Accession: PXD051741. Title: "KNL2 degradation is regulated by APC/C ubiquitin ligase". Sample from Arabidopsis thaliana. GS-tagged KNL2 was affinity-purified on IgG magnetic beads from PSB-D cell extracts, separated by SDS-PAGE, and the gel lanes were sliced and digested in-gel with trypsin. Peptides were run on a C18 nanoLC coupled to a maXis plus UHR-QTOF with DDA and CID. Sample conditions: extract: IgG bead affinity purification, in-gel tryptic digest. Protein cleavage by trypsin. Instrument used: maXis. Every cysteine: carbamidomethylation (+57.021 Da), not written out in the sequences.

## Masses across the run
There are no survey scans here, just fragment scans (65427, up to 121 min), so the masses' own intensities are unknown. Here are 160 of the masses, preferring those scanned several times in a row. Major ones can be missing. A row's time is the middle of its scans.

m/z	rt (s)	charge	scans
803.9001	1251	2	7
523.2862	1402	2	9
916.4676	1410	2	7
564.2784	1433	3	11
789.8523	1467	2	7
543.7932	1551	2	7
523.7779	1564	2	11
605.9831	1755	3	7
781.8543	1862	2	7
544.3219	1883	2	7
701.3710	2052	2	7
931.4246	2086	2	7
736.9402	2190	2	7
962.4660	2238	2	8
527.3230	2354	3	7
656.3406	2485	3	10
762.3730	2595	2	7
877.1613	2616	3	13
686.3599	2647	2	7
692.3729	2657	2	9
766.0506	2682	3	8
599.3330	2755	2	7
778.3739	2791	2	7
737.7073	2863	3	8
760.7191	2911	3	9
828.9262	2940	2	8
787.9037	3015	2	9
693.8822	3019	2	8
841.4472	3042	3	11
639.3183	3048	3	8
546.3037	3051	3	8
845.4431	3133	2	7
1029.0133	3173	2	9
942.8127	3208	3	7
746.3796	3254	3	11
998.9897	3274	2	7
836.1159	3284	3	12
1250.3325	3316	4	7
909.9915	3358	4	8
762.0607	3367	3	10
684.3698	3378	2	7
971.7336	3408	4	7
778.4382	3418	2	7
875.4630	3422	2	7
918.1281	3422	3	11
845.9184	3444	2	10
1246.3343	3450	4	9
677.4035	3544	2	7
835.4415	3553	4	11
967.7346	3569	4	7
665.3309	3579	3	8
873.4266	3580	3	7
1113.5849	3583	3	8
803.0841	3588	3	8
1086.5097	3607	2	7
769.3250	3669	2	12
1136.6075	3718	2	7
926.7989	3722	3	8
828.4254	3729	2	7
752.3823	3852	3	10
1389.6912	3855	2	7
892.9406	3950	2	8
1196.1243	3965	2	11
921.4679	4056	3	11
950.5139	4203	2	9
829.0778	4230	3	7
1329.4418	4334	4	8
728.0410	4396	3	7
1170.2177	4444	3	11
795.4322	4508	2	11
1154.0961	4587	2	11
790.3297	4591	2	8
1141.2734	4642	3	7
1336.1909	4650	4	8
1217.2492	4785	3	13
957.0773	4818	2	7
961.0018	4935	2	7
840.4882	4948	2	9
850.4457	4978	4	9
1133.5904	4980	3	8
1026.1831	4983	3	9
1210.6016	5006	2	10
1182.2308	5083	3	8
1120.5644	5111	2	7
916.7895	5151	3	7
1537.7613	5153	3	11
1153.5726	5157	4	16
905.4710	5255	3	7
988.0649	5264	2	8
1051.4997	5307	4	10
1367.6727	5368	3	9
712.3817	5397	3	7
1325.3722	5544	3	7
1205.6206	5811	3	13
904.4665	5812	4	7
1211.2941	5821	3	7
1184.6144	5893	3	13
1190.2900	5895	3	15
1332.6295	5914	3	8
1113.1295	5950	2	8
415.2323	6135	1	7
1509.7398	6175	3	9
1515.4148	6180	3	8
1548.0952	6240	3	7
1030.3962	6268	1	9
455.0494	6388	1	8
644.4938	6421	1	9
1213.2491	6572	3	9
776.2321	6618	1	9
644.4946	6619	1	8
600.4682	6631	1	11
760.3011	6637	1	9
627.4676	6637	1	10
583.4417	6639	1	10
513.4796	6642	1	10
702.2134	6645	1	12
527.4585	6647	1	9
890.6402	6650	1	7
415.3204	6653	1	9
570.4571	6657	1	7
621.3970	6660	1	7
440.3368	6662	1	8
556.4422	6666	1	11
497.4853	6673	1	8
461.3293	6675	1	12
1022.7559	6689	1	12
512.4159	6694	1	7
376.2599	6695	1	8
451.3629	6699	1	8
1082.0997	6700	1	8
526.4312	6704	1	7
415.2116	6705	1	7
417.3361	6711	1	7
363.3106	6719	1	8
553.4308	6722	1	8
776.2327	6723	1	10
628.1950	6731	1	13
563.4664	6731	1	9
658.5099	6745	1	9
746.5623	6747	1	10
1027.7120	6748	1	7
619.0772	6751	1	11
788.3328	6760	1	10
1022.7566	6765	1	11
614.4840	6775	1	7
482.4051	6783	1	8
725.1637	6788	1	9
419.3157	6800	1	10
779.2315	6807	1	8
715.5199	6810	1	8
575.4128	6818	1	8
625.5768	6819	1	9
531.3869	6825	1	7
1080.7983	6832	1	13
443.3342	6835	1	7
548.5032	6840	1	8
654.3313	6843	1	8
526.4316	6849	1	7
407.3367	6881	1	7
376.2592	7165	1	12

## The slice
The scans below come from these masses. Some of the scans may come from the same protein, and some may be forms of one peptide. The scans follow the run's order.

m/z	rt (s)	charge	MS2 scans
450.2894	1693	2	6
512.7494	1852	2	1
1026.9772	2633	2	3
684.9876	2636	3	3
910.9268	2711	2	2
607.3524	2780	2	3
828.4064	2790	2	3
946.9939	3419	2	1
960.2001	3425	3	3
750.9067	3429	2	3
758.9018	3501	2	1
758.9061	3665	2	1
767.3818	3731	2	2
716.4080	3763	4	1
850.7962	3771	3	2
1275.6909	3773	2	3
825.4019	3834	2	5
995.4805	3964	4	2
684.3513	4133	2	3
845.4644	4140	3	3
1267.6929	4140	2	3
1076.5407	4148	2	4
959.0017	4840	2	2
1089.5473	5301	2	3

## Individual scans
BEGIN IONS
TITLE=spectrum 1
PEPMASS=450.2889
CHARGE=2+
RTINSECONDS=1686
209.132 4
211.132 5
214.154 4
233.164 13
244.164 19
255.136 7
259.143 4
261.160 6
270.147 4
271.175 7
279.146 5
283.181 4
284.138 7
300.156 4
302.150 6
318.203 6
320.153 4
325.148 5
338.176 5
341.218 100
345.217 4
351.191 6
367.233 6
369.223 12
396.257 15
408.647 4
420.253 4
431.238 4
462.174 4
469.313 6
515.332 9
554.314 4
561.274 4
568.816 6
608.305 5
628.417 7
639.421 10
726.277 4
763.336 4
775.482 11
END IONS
Ion assignments: 233.164 a2 | 244.164 y2 | 261.160 b2 | 271.175 b5-H2O 2+ | 341.218 y3 | 396.257 internal-GLKP | 469.313 y4 | 639.421 y6
Rank 1: FLGLKPPK
How sure: strong, 95%
Runners-up: nothing close
From: Spliceosome-associated protein 130 A (SAP130A, P0DKL4)

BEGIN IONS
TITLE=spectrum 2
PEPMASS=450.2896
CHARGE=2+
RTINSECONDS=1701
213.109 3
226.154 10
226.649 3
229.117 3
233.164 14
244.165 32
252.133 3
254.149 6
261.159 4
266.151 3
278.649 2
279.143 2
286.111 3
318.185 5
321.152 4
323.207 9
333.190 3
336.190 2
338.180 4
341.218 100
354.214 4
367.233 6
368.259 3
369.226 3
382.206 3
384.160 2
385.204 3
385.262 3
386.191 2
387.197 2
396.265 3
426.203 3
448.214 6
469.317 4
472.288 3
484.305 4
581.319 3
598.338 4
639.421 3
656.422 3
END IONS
Same precursor as scan 1 and at about the same time. Shared peaks include scan 1's b2, y2, y3, y4 and y6.
Ion assignments: 226.154 y2-H2O | 226.649 y4-NH3 2+ | 233.164 a2 | 244.165 y2 | 261.159 b2 | 318.185 b3 | 323.207 y3-H2O | 341.218 y3 | 396.265 internal-GLKP | 469.317 y4 | 639.421 y6 | 656.422 b6
Rank 1: FLGLKPPK
How sure: very strong, 98%
Runners-up: nothing close
From: Spliceosome-associated protein 130 A (SAP130A, P0DKL4)

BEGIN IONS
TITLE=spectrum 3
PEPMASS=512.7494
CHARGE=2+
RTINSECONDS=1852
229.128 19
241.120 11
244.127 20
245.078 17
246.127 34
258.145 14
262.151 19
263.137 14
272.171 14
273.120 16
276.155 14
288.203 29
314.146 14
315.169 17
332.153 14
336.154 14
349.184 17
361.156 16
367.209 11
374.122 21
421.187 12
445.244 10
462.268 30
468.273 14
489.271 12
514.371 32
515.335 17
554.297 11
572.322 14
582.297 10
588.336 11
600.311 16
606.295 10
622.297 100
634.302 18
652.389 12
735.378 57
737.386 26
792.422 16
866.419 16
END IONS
Ion assignments: 262.151 y2 | 332.153 y3-NH3 | 349.184 y3 | 361.156 internal-CLS | 445.244 y4-NH3 | 462.268 y4 | 622.297 y5 | 735.378 y6 | 866.419 y7
Rank 1: SAMLCLSSR
How sure: very strong, 99%
Runners-up: nothing close
From: Spliceosome-associated protein 130 A (SAP130A, P0DKL4)

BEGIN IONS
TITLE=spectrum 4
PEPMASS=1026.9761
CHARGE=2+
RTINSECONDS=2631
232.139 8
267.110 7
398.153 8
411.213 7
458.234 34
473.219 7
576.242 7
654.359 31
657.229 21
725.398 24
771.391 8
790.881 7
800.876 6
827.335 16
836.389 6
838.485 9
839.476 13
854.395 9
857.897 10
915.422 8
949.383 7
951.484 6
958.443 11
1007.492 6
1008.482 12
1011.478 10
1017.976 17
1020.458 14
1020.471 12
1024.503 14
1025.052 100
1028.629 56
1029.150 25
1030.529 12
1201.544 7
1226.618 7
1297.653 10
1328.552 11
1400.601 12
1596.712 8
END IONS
Ion assignments: 232.139 y2 | 267.110 b2 | 398.153 b3 | 458.234 y4 | 654.359 y6 | 657.229 b6 | 725.398 y7 | 827.335 b8 | 838.485 y8 | 958.443 y18 2+ | 1017.976 parent-H2O 2+ | 1226.618 y11 | 1297.653 y12 | 1328.552 b12
Rank 1: HEMSGDVACLDIAPVPEGR
How sure: very strong, 99%
Runners-up: nothing close
From: Spliceosome-associated protein 130 A (SAP130A, P0DKL4)

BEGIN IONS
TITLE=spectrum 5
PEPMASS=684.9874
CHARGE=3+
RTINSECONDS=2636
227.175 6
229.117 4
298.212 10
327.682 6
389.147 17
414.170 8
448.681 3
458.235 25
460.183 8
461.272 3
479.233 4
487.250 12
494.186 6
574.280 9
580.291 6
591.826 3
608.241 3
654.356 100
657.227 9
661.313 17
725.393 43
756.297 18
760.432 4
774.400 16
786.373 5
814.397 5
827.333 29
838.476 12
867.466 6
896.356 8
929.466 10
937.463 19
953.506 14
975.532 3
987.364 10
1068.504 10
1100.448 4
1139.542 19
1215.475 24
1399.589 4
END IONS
The same neutral mass as scan 4, at another charge and at about the same time. The peaks in common include that scan's b6, b8, y4, y6, y7 and y8.
Ion assignments: 229.117 internal-LD | 327.682 y6 2+ | 389.147 internal-CLD | 414.170 b8 2+ | 458.235 y4 | 460.183 internal-ACLD | 494.186 b9 2+ | 608.241 b11 2+ | 654.356 y6 | 657.227 b6 | 725.393 y7 | 756.297 b7 | 827.333 b8 | 838.476 y8 | 953.506 y9 | 987.364 b9 | 1100.448 b10 | 1215.475 b11 | 1399.589 b13
Rank 1: HEMSGDVACLDIAPVPEGR
How sure: very strong, 99%
Runners-up: nothing close
From: Spliceosome-associated protein 130 A (SAP130A, P0DKL4)

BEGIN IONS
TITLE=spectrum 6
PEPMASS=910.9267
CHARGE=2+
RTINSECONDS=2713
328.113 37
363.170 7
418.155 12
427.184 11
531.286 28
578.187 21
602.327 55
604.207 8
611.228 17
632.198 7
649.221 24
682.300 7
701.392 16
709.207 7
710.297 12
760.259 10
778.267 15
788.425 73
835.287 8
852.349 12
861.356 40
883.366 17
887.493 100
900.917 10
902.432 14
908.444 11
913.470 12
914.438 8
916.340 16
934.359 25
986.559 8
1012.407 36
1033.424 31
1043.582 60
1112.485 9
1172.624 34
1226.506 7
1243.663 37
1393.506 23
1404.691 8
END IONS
Ion assignments: 418.155 b4 | 531.286 y5 | 578.187 b5 | 602.327 y6 | 632.198 b6-NH3 | 649.221 b6 | 701.392 y7 | 760.259 b7-H2O | 778.267 b7 | 788.425 y8 | 835.287 b8 | 887.493 y9 | 916.340 b9-H2O | 934.359 b9 | 986.559 y10 | 1033.424 b10 | 1043.582 y11 | 1172.624 y12 | 1243.663 y13
Rank 1: SSDQCAEGVVSVAGDALR
How sure: very strong, 99%
Runners-up: nothing close
From: Spliceosome-associated protein 130 A (SAP130A, P0DKL4)

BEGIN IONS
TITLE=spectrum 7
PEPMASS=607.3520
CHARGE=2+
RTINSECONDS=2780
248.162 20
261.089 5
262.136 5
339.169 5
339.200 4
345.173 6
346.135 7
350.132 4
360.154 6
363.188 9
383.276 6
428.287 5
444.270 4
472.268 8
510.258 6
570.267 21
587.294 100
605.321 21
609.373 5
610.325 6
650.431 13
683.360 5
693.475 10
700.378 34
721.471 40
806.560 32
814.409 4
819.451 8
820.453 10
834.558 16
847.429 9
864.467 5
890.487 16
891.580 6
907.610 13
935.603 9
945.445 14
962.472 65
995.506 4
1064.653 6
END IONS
Ion assignments: 261.089 y2-H2O | 383.276 b3 | 650.431 b6 | 693.475 a7 | 721.471 b7 | 806.560 a8 | 834.558 b8 | 907.610 a9 | 935.603 b9 | 1064.653 b10
Rank 1: ILRPGLAITEM
How sure: very strong, 99%
Runners-up: nothing close
From: Spliceosome-associated protein 130 A (SAP130A, P0DKL4)

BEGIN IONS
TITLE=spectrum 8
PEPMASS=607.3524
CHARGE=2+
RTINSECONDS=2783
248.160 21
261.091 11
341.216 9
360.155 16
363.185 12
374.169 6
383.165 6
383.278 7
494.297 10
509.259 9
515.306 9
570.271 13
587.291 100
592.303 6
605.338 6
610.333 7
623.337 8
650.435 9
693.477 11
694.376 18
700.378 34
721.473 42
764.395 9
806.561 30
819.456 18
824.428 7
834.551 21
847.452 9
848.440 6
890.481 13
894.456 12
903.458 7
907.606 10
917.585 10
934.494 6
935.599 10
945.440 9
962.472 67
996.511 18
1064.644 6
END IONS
Same precursor as scan 7 and at about the same time. Shared peaks include that scan's b3, b6, b7, b8, b9 and b10.
Ion assignments: 261.091 y2-H2O | 383.278 b3 | 650.435 b6 | 693.477 a7 | 721.473 b7 | 806.561 a8 | 834.551 b8 | 907.606 a9 | 917.585 b9-H2O | 935.599 b9 | 1064.644 b10
Rank 1: ILRPGLAITEM
How sure: very strong, 99%
Runners-up: nothing close
From: Spliceosome-associated protein 130 A (SAP130A, P0DKL4)

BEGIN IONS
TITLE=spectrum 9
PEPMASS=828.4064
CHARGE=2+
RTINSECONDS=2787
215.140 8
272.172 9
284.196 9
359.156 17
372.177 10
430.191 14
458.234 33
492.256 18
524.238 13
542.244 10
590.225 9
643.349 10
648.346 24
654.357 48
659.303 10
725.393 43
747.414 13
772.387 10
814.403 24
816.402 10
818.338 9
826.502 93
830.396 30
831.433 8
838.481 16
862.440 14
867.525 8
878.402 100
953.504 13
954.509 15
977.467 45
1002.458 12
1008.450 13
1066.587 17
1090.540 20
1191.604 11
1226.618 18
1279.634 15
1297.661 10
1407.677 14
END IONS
Compared with scan 4, this peptide measures about 397.14 Da lighter. Recurring here: scan 4's y4, y6, y7, y8, y11 and y12. Shifted by that mass: scan 4's b8 to 430.191 (b5 here).
Ion assignments: 359.156 b4 | 430.191 b5 | 458.234 y4 | 590.225 b6 | 654.357 y6 | 725.393 y7 | 818.338 b8 | 838.481 y8 | 953.504 y9 | 1002.458 b10 | 1066.587 y10 | 1226.618 y11 | 1279.634 y12-H2O | 1297.661 y12
Rank 1: SGDVACLDIAPVPEGR
How sure: very strong, 99%
Runners-up: nothing close
From: Spliceosome-associated protein 130 A (SAP130A, P0DKL4)

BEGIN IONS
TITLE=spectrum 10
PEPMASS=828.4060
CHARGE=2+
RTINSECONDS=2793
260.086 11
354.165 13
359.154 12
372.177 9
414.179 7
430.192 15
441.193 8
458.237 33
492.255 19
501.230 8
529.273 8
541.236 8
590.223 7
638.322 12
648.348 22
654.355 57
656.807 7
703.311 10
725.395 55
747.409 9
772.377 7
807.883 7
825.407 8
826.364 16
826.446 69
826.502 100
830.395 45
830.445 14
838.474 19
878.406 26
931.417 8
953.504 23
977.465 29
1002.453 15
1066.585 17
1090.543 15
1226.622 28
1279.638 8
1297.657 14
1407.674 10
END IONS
Same precursor as scan 9 and at about the same time. Shared peaks include scan 9's y4, y6, y7, y8, y9, y10, y11 and y12.
Ion assignments: 260.086 b3 | 359.154 b4 | 430.192 b5 | 458.237 y4 | 590.223 b6 | 654.355 y6 | 703.311 b7 | 725.395 y7 | 838.474 y8 | 931.417 b9 | 953.504 y9 | 1002.453 b10 | 1066.585 y10 | 1226.622 y11 | 1279.638 y12-H2O | 1297.657 y12
Rank 1: SGDVACLDIAPVPEGR
How sure: very strong, 99%
Runners-up: nothing close
From: Spliceosome-associated protein 130 A (SAP130A, P0DKL4)

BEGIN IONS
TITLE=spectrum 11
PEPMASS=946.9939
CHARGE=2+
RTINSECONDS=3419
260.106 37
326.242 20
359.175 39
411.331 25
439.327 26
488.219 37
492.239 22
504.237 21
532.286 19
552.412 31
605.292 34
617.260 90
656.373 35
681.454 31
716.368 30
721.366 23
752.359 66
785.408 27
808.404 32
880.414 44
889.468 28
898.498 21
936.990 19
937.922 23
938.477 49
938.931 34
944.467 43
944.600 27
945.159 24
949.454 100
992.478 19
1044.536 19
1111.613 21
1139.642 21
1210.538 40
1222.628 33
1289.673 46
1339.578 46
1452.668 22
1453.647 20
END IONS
Ion assignments: 326.242 b3 | 411.331 a4 | 439.327 b4 | 504.237 y4 | 552.412 b5 | 605.292 y5 | 681.454 b6 | 752.359 y6 | 880.414 y8 | 889.468 y16 2+ | 936.990 parent-H2O 2+ | 1139.642 b11 | 1210.538 y11 | 1339.578 y12 | 1452.668 y13
Rank 1: LLVIIESDQGAFTAEER isolated at M+2
How sure: very strong, 99%
Runners-up: nothing close
From: Spliceosome-associated protein 130 A (SAP130A, P0DKL4)

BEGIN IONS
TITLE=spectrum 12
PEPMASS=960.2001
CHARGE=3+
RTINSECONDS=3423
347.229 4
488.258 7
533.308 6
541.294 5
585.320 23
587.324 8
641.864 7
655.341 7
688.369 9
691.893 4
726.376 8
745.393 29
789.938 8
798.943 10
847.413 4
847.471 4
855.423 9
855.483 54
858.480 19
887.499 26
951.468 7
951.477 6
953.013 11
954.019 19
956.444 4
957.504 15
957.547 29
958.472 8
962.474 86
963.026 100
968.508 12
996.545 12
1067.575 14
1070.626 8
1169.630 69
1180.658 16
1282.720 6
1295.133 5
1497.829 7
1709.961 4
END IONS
Ion assignments: 347.229 y3 | 533.308 y4 | 585.320 y11 2+ | 641.864 b12 2+ | 789.938 b15-H2O 2+ | 798.943 b15 2+ | 855.483 b16 2+ | 887.499 y8 | 996.545 b19 2+ | 1169.630 y11 | 1282.720 b12 | 1709.961 b16
Rank 1: ILRPGLAITEM[Oxidation]AVSQLPGQPSAVWTVK
How sure: strong, 90%
Runners-up: nothing close
From: Spliceosome-associated protein 130 A (SAP130A, P0DKL4)

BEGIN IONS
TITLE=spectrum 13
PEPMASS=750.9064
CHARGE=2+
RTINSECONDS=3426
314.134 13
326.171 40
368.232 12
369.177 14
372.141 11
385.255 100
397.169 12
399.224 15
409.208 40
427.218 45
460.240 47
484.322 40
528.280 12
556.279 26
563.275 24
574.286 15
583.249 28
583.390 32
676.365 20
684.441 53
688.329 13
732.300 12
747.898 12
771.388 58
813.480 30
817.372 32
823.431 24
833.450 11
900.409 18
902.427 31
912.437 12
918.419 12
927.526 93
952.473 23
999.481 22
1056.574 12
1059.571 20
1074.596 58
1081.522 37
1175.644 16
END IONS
Ion assignments: 326.171 b3 | 368.232 y3-NH3 | 385.255 y3 | 399.224 a4 | 409.208 b4-H2O | 427.218 b4 | 484.322 y4 | 556.279 b5-H2O | 574.286 b5 | 583.390 y5 | 684.441 y6 | 688.329 b6 | 813.480 y7 | 817.372 b7 | 900.409 b8-H2O | 918.419 b8 | 927.526 y8 | 999.481 b9-H2O | 1056.574 y9-H2O | 1074.596 y9 | 1175.644 y10
Rank 1: [Delta:H(2)C(2)]-LGETFNETVVPLR
How sure: strong, 90%
Runners-up: nothing close
From: Spliceosome-associated protein 130 A (SAP130A, P0DKL4)

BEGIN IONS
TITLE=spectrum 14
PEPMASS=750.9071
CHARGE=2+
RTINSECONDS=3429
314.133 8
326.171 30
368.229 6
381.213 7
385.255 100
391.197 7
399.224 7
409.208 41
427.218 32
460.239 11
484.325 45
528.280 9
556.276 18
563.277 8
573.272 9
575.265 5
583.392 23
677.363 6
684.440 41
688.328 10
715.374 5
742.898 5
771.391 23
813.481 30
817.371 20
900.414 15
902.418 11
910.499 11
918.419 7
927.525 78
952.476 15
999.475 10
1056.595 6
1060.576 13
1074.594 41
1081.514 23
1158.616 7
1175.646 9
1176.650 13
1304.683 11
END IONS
Same precursor as scan 13 and at about the same time. Recurring here: scan 13's y3, y4, y5, y6, y7, y8, y9 and y10.
Ion assignments: 326.171 b3 | 368.229 y3-NH3 | 385.255 y3 | 399.224 a4 | 409.208 b4-H2O | 427.218 b4 | 484.325 y4 | 556.276 b5-H2O | 583.392 y5 | 684.440 y6 | 688.328 b6 | 813.481 y7 | 817.371 b7 | 900.414 b8-H2O | 910.499 y8-NH3 | 918.419 b8 | 927.525 y8 | 999.475 b9-H2O | 1074.594 y9 | 1158.616 y10-NH3 | 1175.646 y10 | 1304.683 y11
Rank 1: [Delta:H(2)C(2)]-LGETFNETVVPLR
How sure: strong, 90%
Runners-up: nothing close
From: Spliceosome-associated protein 130 A (SAP130A, P0DKL4)

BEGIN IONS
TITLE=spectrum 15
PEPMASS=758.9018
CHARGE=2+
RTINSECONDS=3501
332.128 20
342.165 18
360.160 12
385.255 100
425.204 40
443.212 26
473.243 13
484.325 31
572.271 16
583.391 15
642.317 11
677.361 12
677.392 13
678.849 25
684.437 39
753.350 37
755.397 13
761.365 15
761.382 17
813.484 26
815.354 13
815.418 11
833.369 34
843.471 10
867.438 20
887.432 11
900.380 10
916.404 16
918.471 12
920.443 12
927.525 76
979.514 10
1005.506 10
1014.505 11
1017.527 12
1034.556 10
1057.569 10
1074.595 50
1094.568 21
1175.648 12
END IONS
Relative to scan 14, the neutral mass is about 15.99 Da heavier. Shared peaks include scan 14's y3, y4, y5, y6, y7, y8, y9 and y10. Moved by the same mass: that scan's b3 to 342.165, b4 to 443.212, b7 to 833.369.
Ion assignments: 342.165 b3 | 385.255 y3 | 425.204 b4-H2O | 443.212 b4 | 484.325 y4 | 572.271 b5-H2O | 583.391 y5 | 684.437 y6 | 813.484 y7 | 815.354 b7-H2O | 833.369 b7 | 916.404 b8-H2O | 927.525 y8 | 1057.569 y9-NH3 | 1074.595 y9 | 1175.648 y10
Rank 1: [Acetyl]-LGETFNETVVPLR
How sure: strong, 85%
Runners-up: anything else (very weak, 15%)
From: Spliceosome-associated protein 130 A (SAP130A, P0DKL4)

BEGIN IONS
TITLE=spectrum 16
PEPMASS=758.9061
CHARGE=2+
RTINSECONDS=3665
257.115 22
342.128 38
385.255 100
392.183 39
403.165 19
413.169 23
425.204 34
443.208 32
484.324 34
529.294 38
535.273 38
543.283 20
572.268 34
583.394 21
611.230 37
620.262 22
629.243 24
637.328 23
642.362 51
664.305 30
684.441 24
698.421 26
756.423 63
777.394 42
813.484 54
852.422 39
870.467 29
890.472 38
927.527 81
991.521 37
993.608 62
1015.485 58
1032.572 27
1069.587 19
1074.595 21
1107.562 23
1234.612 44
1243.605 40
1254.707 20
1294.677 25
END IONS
The same precursor as scan 15, but 3 min later. The peaks in common include scan 15's y3, y4, y5, y6, y7, y8 and y9.
Ion assignments: 385.255 y3 | 425.204 b4-H2O | 484.324 y4 | 572.268 b5-H2O | 583.394 y5 | 684.441 y6 | 813.484 y7 | 927.527 y8 | 1074.595 y9
Rank 1: [Acetyl]-LGETFNETVVPLR
How sure: weak, 55%
Runners-up: anything else (weak, 45%)
From: Spliceosome-associated protein 130 A (SAP130A, P0DKL4), if the peptide is right

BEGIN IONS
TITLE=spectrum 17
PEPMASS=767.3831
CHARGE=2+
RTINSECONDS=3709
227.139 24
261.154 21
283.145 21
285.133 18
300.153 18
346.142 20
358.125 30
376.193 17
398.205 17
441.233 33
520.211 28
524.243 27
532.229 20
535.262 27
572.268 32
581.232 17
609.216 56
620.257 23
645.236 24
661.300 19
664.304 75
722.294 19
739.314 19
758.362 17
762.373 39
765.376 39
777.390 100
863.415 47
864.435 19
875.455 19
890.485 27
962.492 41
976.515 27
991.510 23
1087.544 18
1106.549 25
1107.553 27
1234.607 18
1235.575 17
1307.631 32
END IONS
Ion assignments: 227.139 b2 | 346.142 internal-VDM | 441.233 b4 | 572.268 b5 | 762.373 y7 | 863.415 y8 | 962.492 y9 | 1307.631 y12
Rank 1: [Delta:H(2)C(2)]-TVVDMVTGQLSDSR
How sure: very weak, 35%
Runners-up: anything else (moderate, 65%)
From: Spliceosome-associated protein 130 A (SAP130A, P0DKL4), if the peptide is right

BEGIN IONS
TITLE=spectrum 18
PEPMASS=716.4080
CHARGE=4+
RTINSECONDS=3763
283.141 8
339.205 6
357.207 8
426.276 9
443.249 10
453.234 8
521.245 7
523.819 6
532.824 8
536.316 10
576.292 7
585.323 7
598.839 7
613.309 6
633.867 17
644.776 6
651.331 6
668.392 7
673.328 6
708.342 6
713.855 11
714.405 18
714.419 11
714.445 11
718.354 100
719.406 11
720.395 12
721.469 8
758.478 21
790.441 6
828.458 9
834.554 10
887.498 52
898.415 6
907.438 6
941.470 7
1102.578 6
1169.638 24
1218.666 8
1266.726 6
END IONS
Against scan 12, the neutral mass is about 15.98 Da lighter. The peaks in common include that scan's y8, y11 and y11 2+. Moved by the same mass, divided by the ion's charge: that scan's b12 to 1266.726, b12 2+ to 633.867.
Ion assignments: 283.141 internal-PGQ | 339.205 internal-QLP | 523.819 b10-H2O 2+ | 532.824 b10 2+ | 585.323 y11 2+ | 633.867 b12 2+ | 721.469 b7 | 790.441 y7 | 834.554 b8 | 887.498 y8 | 1169.638 y11 | 1266.726 b12
Rank 1: ILRPGLAITEMAVSQLPGQPSAVWTVK
How sure: strong, 90%
Runners-up: nothing close
From: Spliceosome-associated protein 130 A (SAP130A, P0DKL4)

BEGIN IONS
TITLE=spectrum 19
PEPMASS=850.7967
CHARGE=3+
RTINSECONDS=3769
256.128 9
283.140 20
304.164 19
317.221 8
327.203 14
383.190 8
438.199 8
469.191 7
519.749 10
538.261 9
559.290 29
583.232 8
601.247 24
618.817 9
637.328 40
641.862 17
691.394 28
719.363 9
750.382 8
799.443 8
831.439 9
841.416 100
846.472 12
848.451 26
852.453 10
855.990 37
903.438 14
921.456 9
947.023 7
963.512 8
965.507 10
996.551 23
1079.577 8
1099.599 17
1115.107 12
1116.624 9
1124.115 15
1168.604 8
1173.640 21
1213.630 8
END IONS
Compared with scan 12, this peptide measures about 328.21 Da lighter. The peaks in common include scan 12's b12 2+ and b19 2+. Moved by the same mass, divided by the ion's charge: that scan's b16 2+ to 691.394 (b13 2+ here), y8 to 559.290 (y5 here), y11 to 841.416 (y8 here).
Ion assignments: 256.128 internal-PSA | 283.140 internal-PGQ | 304.164 y2 | 538.261 internal-PGQPSA | 559.290 y5 | 641.862 b12 2+ | 691.394 b13 2+ | 841.416 y8 | 846.472 b16-H2O 2+ | 996.551 b19 2+ | 1079.577 b21-H2O 2+ | 1115.107 b22-H2O 2+ | 1124.115 b22 2+ | 1173.640 b23 2+
Rank 1: ILRPGLAITEM[Oxidation]AVSQLPGQPSAVW
How sure: strong, 85%
Runners-up: anything else (very weak, 15%)
From: Spliceosome-associated protein 130 A (SAP130A, P0DKL4)

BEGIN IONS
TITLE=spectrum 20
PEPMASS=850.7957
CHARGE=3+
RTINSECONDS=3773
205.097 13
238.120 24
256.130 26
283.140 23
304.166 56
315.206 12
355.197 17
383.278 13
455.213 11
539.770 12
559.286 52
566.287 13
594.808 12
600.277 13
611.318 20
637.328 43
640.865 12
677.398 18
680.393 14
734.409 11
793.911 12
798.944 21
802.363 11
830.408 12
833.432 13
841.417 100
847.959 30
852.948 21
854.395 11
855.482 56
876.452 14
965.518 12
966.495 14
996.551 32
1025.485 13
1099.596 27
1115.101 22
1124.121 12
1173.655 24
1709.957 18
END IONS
Same precursor as scan 19 and at about the same time. Recurring here: scan 19's b19 2+, b22 2+, b23 2+, y2, y5 and y8.
Ion assignments: 205.097 y1 | 238.120 internal-PSA-H2O | 256.130 internal-PSA | 283.140 internal-PGQ | 304.166 y2 | 355.197 internal-PSAV | 383.278 b3 | 559.286 y5 | 798.944 b15 2+ | 841.417 y8 | 855.482 b16 2+ | 996.551 b19 2+ | 1115.101 b22-H2O 2+ | 1124.121 b22 2+ | 1173.655 b23 2+ | 1709.957 b16
Rank 1: ILRPGLAITEM[Oxidation]AVSQLPGQPSAVW
How sure: strong, 85%
Runners-up: anything else (very weak, 15%)
From: Spliceosome-associated protein 130 A (SAP130A, P0DKL4)

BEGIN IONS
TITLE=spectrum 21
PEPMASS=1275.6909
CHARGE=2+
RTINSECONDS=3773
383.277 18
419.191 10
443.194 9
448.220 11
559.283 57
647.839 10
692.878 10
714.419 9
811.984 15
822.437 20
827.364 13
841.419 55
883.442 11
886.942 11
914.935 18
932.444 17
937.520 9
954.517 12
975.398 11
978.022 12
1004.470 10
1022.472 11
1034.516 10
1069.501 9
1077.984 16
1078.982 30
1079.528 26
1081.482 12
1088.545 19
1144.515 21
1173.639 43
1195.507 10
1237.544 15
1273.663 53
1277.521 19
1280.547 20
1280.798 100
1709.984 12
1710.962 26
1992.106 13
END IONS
The same neutral mass as scan 19, at another charge and at about the same time. Shared peaks include that scan's b23 2+, y5 and y8.
Ion assignments: 383.277 b3 | 559.283 y5 | 841.419 y8 | 954.517 y9 | 1173.639 b23 2+ | 1709.984 b16 | 1992.106 b19
Rank 1: ILRPGLAITEM[Oxidation]AVSQLPGQPSAVW
How sure: weak, 60%
Runners-up: anything else (weak, 40%)
From: Spliceosome-associated protein 130 A (SAP130A, P0DKL4), if the peptide is right

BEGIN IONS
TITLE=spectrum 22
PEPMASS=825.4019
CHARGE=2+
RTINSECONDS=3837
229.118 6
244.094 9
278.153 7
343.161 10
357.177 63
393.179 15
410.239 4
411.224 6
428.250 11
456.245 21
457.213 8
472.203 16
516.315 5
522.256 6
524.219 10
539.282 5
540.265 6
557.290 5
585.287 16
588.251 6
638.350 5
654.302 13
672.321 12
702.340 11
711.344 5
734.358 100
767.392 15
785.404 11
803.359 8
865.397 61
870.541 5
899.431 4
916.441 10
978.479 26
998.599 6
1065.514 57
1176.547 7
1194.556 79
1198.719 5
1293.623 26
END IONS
Ion assignments: 229.118 b2 | 244.094 internal-DQ | 278.153 y2 | 343.161 internal-DQV | 357.177 b3 | 393.179 y3 | 428.250 a4 | 456.245 b4 | 457.213 internal-PLMD | 472.203 internal-DQVE | 524.219 y4 | 557.290 a5 | 585.287 b5 | 588.251 internal-PLMDM | 654.302 b6-H2O | 672.321 b6 | 702.340 y12-H2O 2+ | 711.344 y12 2+ | 734.358 y6 | 767.392 b7-H2O | 785.404 b7 | 865.397 y7 | 916.441 b8 | 978.479 y8 | 1065.514 y9 | 1176.547 y10-H2O | 1194.556 y10 | 1293.623 y11
Rank 1: IDQVESLMPLMDMK
How sure: very strong, 99%
Runners-up: nothing close
From: Spliceosome-associated protein 130 A (SAP130A, P0DKL4)

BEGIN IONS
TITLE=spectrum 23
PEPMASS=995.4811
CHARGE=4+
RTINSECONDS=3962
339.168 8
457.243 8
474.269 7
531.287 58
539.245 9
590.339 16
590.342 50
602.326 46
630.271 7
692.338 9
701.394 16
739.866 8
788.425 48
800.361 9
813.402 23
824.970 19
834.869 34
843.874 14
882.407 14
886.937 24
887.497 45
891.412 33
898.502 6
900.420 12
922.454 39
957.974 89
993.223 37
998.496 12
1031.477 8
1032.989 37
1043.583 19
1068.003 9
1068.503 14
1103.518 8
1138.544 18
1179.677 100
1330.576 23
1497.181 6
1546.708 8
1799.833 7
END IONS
Compared with scan 6, this peptide measures about 2158.06 Da heavier. Shared peaks include scan 6's y5, y6, y7, y8, y9 and y11.
Ion assignments: 457.243 y4-NH3 | 474.269 y4 | 531.287 y5 | 602.326 y6 | 692.338 b12 2+ | 701.394 y7 | 788.425 y8 | 813.402 b14 2+ | 886.937 b15 2+ | 887.497 y9 | 922.454 b16 2+ | 957.974 b17 2+ | 1031.477 b28 3+ | 1032.989 y20 2+ | 1043.583 y11 | 1068.503 y21 2+ | 1497.181 b27 2+ | 1546.708 b28 2+
Rank 1: GHFHLTPLSYETLEFAAPFSSDQCAEGVVSVAGDALR
How sure: strong, 90%
Runners-up: nothing close
From: Spliceosome-associated protein 130 A (SAP130A, P0DKL4)

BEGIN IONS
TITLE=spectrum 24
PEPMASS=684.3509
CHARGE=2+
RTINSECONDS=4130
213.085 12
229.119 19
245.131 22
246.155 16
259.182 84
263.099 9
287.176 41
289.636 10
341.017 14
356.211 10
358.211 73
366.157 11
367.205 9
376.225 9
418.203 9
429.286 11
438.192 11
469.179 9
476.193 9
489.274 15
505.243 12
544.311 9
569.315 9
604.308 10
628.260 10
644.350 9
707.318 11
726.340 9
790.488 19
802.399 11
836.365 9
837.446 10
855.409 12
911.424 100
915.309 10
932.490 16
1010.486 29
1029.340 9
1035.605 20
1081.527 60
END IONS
Ion assignments: 259.182 a2 | 287.176 b2 | 358.211 b3 | 489.274 y4 | 604.308 y5 | 911.424 y8 | 1010.486 y9 | 1081.527 y10
Rank 1: [Delta:H(2)C(2)]-FLAVGSYDNTVR
How sure: very weak, 35%
Runners-up: anything else (moderate, 65%)
From: Spliceosome-associated protein 130 A (SAP130A, P0DKL4), if the peptide is right

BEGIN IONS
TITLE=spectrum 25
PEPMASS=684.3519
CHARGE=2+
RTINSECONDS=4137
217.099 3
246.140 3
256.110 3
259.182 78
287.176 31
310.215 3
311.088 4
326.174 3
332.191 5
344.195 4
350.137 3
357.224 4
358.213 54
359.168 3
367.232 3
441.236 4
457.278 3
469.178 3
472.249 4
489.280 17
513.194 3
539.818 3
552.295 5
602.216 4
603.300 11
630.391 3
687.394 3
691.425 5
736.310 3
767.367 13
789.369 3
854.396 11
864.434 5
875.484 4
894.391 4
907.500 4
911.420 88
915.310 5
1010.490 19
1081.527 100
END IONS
Ion assignments: 259.182 a2 | 287.176 b2 | 357.224 y3-H2O | 358.213 b3 | 457.278 b4 | 472.249 y4-NH3 | 489.280 y4 | 767.367 y6 | 854.396 y7 | 894.391 y8-NH3 | 911.420 y8 | 1010.490 y9 | 1081.527 y10
Rank 1: [Delta:H(2)C(2)]-FLAVGSYDNTVR
How sure: strong, 85%
Runners-up: anything else (very weak, 15%)
From: Spliceosome-associated protein 130 A (SAP130A, P0DKL4)

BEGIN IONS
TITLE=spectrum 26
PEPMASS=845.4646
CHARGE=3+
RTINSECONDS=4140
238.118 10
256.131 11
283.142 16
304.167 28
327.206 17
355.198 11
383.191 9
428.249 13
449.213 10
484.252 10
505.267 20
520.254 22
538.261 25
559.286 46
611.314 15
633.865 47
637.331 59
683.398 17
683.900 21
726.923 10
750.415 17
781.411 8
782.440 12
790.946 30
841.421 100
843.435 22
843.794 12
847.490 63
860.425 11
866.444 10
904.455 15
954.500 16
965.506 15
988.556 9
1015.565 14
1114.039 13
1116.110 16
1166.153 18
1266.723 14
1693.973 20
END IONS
Compared with scan 20, this peptide measures about 15.99 Da lighter. Shared peaks include scan 20's y2, y5 and y8. Shifted by that mass, divided by the ion's charge: that scan's b15 2+ to 790.946, b16 to 1693.973, b16 2+ to 847.490, b19 2+ to 988.556, b22 2+ to 1116.110.
Ion assignments: 238.118 internal-PSA-H2O | 256.131 internal-PSA | 283.142 internal-PGQ | 304.167 y2 | 355.198 internal-PSAV | 428.249 internal-VSQL | 538.261 internal-PGQPSA | 559.286 y5 | 633.865 b12 2+ | 683.398 b13 2+ | 683.900 b13 2+ 13C | 726.923 b14 2+ | 782.440 b15-NH3 2+ | 790.946 b15 2+ | 841.421 y8 | 847.490 b16 2+ | 954.500 y9 | 988.556 b19 2+ | 1116.110 b22 2+ | 1266.723 b12 | 1693.973 b16
Rank 1: ILRPGLAITEMAVSQLPGQPSAVW
How sure: strong, 90%
Runners-up: nothing close
From: Spliceosome-associated protein 130 A (SAP130A, P0DKL4)

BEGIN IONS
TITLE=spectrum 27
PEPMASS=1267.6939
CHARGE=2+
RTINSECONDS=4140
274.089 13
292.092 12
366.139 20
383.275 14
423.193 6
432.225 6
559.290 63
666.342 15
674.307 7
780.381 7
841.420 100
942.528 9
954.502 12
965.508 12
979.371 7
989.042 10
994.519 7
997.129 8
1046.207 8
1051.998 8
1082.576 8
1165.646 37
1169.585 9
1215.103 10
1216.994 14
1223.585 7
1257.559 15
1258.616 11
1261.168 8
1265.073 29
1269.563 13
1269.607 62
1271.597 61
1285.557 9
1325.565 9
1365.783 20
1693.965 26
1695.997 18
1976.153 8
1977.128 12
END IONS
The same neutral mass as scan 26, at another charge and at about the same time. Recurring here: that scan's b16, y5, y8 and y9.
Ion assignments: 383.275 b3 | 559.290 y5 | 841.420 y8 | 954.502 y9 | 1165.646 b23 2+ | 1169.585 y11 | 1365.783 b13 | 1693.965 b16
Rank 1: ILRPGLAITEMAVSQLPGQPSAVW
How sure: strong, 90%
Runners-up: nothing close
From: Spliceosome-associated protein 130 A (SAP130A, P0DKL4)

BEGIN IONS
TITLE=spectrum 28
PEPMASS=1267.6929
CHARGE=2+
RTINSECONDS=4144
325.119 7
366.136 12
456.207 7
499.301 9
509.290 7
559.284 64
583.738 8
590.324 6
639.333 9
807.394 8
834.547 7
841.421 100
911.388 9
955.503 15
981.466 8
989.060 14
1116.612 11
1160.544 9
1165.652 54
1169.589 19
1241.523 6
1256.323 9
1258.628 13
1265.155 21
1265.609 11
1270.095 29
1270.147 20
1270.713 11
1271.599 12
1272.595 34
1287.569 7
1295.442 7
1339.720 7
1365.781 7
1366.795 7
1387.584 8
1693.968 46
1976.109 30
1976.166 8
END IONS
Same neutral mass as scan 26, at another charge and at about the same time. The peaks in common include that scan's b16, y5 and y8.
Ion assignments: 559.284 y5 | 834.547 b8 | 841.421 y8 | 1165.652 b23 2+ | 1169.589 y11 | 1339.720 y13 | 1365.781 b13 | 1366.795 b13 13C | 1693.968 b16 | 1976.109 b19
Rank 1: ILRPGLAITEMAVSQLPGQPSAVW
How sure: strong, 90%
Runners-up: nothing close
From: Spliceosome-associated protein 130 A (SAP130A, P0DKL4)

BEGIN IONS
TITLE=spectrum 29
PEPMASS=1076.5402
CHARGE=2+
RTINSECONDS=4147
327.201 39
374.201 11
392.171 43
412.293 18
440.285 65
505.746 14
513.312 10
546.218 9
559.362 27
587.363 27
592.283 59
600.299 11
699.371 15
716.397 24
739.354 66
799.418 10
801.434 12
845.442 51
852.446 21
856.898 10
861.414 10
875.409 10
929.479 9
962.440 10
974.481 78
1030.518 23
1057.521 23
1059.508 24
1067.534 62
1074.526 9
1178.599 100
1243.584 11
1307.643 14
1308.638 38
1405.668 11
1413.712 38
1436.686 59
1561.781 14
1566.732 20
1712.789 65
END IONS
Ion assignments: 327.201 b3 | 392.171 y3 | 412.293 a4 | 440.285 b4 | 559.362 a5 | 587.363 b5 | 592.283 y5 | 699.371 b6-NH3 | 716.397 b6 | 739.354 y6 | 845.442 b7 | 852.446 y7 | 856.898 y14 2+ | 974.481 b8 | 1057.521 b9-H2O | 1067.534 parent-H2O 2+ | 1178.599 y10 | 1307.643 y11 | 1413.712 b12 | 1436.686 y12 | 1712.789 y14
Rank 1: VLNIFEEETPQIFSLCGR
How sure: very strong, 99%
Runners-up: nothing close
From: Spliceosome-associated protein 130 A (SAP130A, P0DKL4)

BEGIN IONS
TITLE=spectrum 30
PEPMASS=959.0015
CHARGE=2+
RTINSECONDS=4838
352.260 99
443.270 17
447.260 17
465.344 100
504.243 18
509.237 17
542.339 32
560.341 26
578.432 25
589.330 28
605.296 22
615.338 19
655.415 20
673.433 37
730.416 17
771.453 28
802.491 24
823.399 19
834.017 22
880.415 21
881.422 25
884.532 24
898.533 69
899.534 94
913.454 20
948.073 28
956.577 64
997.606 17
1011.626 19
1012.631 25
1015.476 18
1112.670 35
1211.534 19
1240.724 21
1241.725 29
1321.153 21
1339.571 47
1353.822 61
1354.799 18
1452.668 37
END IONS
Ion assignments: 352.260 b3 | 465.344 b4 | 504.243 y4 | 578.432 b5 | 605.296 y5 | 823.399 y7 | 880.415 y8 | 1339.571 y12 | 1452.668 y13
Rank 1: [Delta:H(2)C(2)]-LLVIIESDQGAFTAEER
How sure: weak, 40%
Runners-up: anything else (weak, 60%)
From: Spliceosome-associated protein 130 A (SAP130A, P0DKL4), if the peptide is right

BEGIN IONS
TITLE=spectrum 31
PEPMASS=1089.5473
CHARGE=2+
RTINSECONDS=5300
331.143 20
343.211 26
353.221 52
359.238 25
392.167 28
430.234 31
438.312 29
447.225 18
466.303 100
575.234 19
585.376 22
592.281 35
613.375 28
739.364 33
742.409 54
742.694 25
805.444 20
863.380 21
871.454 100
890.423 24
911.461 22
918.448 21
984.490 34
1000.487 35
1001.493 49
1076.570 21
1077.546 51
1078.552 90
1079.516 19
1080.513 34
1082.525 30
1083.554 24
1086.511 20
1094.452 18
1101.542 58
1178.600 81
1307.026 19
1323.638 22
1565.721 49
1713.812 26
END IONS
Relative to scan 29, this peptide measures about 26.01 Da heavier. The peaks in common include scan 29's y3, y5, y6 and y10. Moved by the same mass: scan 29's b3 to 353.221, b4 to 466.303, b5 to 613.375, b6 to 742.409, b7 to 871.454.
Ion assignments: 331.143 internal-LCG | 353.221 b3 | 392.167 y3 | 466.303 b4 | 585.376 a5 | 592.281 y5 | 613.375 b5 | 739.364 y6 | 742.409 b6 | 871.454 b7 | 1000.487 b8 | 1077.546 y9 | 1083.554 b9-H2O | 1101.542 b9 | 1178.600 y10 | 1565.721 y13
Rank 1: [Delta:H(2)C(2)]-VLNIFEEETPQIFSLCGR
How sure: strong, 90%
Runners-up: nothing close
From: Spliceosome-associated protein 130 A (SAP130A, P0DKL4)

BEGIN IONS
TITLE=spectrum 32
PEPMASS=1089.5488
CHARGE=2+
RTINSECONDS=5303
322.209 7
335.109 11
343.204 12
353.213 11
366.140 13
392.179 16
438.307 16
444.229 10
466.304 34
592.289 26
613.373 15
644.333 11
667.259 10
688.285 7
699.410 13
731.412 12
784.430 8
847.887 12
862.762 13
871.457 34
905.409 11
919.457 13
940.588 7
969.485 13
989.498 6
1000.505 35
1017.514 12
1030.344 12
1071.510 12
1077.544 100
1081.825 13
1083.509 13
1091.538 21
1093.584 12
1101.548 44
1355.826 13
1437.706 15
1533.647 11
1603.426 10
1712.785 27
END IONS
Ion assignments: 438.307 a4 | 466.304 b4 | 592.289 y5 | 613.373 b5 | 847.887 y14-H2O 2+ | 871.457 b7 | 1000.505 b8 | 1077.544 y9 | 1101.548 b9 | 1712.785 y14
Rank 1: [Delta:H(2)C(2)]-VLNIFEEETPQIFSLCGR
How sure: weak, 40%
Runners-up: anything else (weak, 60%)
From: Spliceosome-associated protein 130 A (SAP130A, P0DKL4), if the peptide is right

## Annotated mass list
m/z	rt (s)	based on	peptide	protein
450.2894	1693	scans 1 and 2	FLGLKPPK	SAP130A
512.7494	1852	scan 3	SAMLCLSSR	SAP130A
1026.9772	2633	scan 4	HEMSGDVACLDIAPVPEGR	SAP130A
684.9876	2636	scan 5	HEMSGDVACLDIAPVPEGR	SAP130A
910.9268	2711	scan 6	SSDQCAEGVVSVAGDALR	SAP130A
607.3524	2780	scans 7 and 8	ILRPGLAITEM	SAP130A
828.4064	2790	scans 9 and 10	SGDVACLDIAPVPEGR	SAP130A
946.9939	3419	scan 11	LLVIIESDQGAFTAEER isolated at M+2	SAP130A
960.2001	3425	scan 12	ILRPGLAITEM[Oxidation]AVSQLPGQPSAVWTVK	SAP130A
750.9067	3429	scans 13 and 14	[Delta:H(2)C(2)]-LGETFNETVVPLR	SAP130A
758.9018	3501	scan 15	[Acetyl]-LGETFNETVVPLR	SAP130A
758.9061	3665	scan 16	[Acetyl]-LGETFNETVVPLR (uncertain)	SAP130A, if the peptide is right
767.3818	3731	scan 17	[Delta:H(2)C(2)]-TVVDMVTGQLSDSR (only a guess)	SAP130A, if the peptide is right
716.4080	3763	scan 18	ILRPGLAITEMAVSQLPGQPSAVWTVK	SAP130A
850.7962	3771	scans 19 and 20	ILRPGLAITEM[Oxidation]AVSQLPGQPSAVW	SAP130A
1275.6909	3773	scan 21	ILRPGLAITEM[Oxidation]AVSQLPGQPSAVW (uncertain)	SAP130A, if the peptide is right
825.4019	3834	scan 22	IDQVESLMPLMDMK	SAP130A
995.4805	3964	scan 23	GHFHLTPLSYETLEFAAPFSSDQCAEGVVSVAGDALR	SAP130A
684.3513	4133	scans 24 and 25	[Delta:H(2)C(2)]-FLAVGSYDNTVR	SAP130A
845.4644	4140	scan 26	ILRPGLAITEMAVSQLPGQPSAVW	SAP130A
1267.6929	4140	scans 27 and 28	ILRPGLAITEMAVSQLPGQPSAVW	SAP130A
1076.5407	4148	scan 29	VLNIFEEETPQIFSLCGR	SAP130A
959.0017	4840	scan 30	[Delta:H(2)C(2)]-LLVIIESDQGAFTAEER (only a guess)	SAP130A, if the peptide is right
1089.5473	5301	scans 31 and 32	[Delta:H(2)C(2)]-VLNIFEEETPQIFSLCGR	SAP130A

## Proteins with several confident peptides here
- Scans 1, 2, 3, 4, 5, 6, 7, 8, 9, 10, 11, 12, 13, 14, 15, 18, 19, 20, 22, 23, 25, 26, 27, 28, 29 and 31: 14 peptides of Spliceosome-associated protein 130 A (SAP130A, P0DKL4). These scans cover residues 396-427, 435-461, 578-596, 601-612, 688-695, 705-713, 722-758, 765-777 and 791-807 of its 1214 residues. Scans 16, 17, 21, 24, 30 and 32 may belong here too.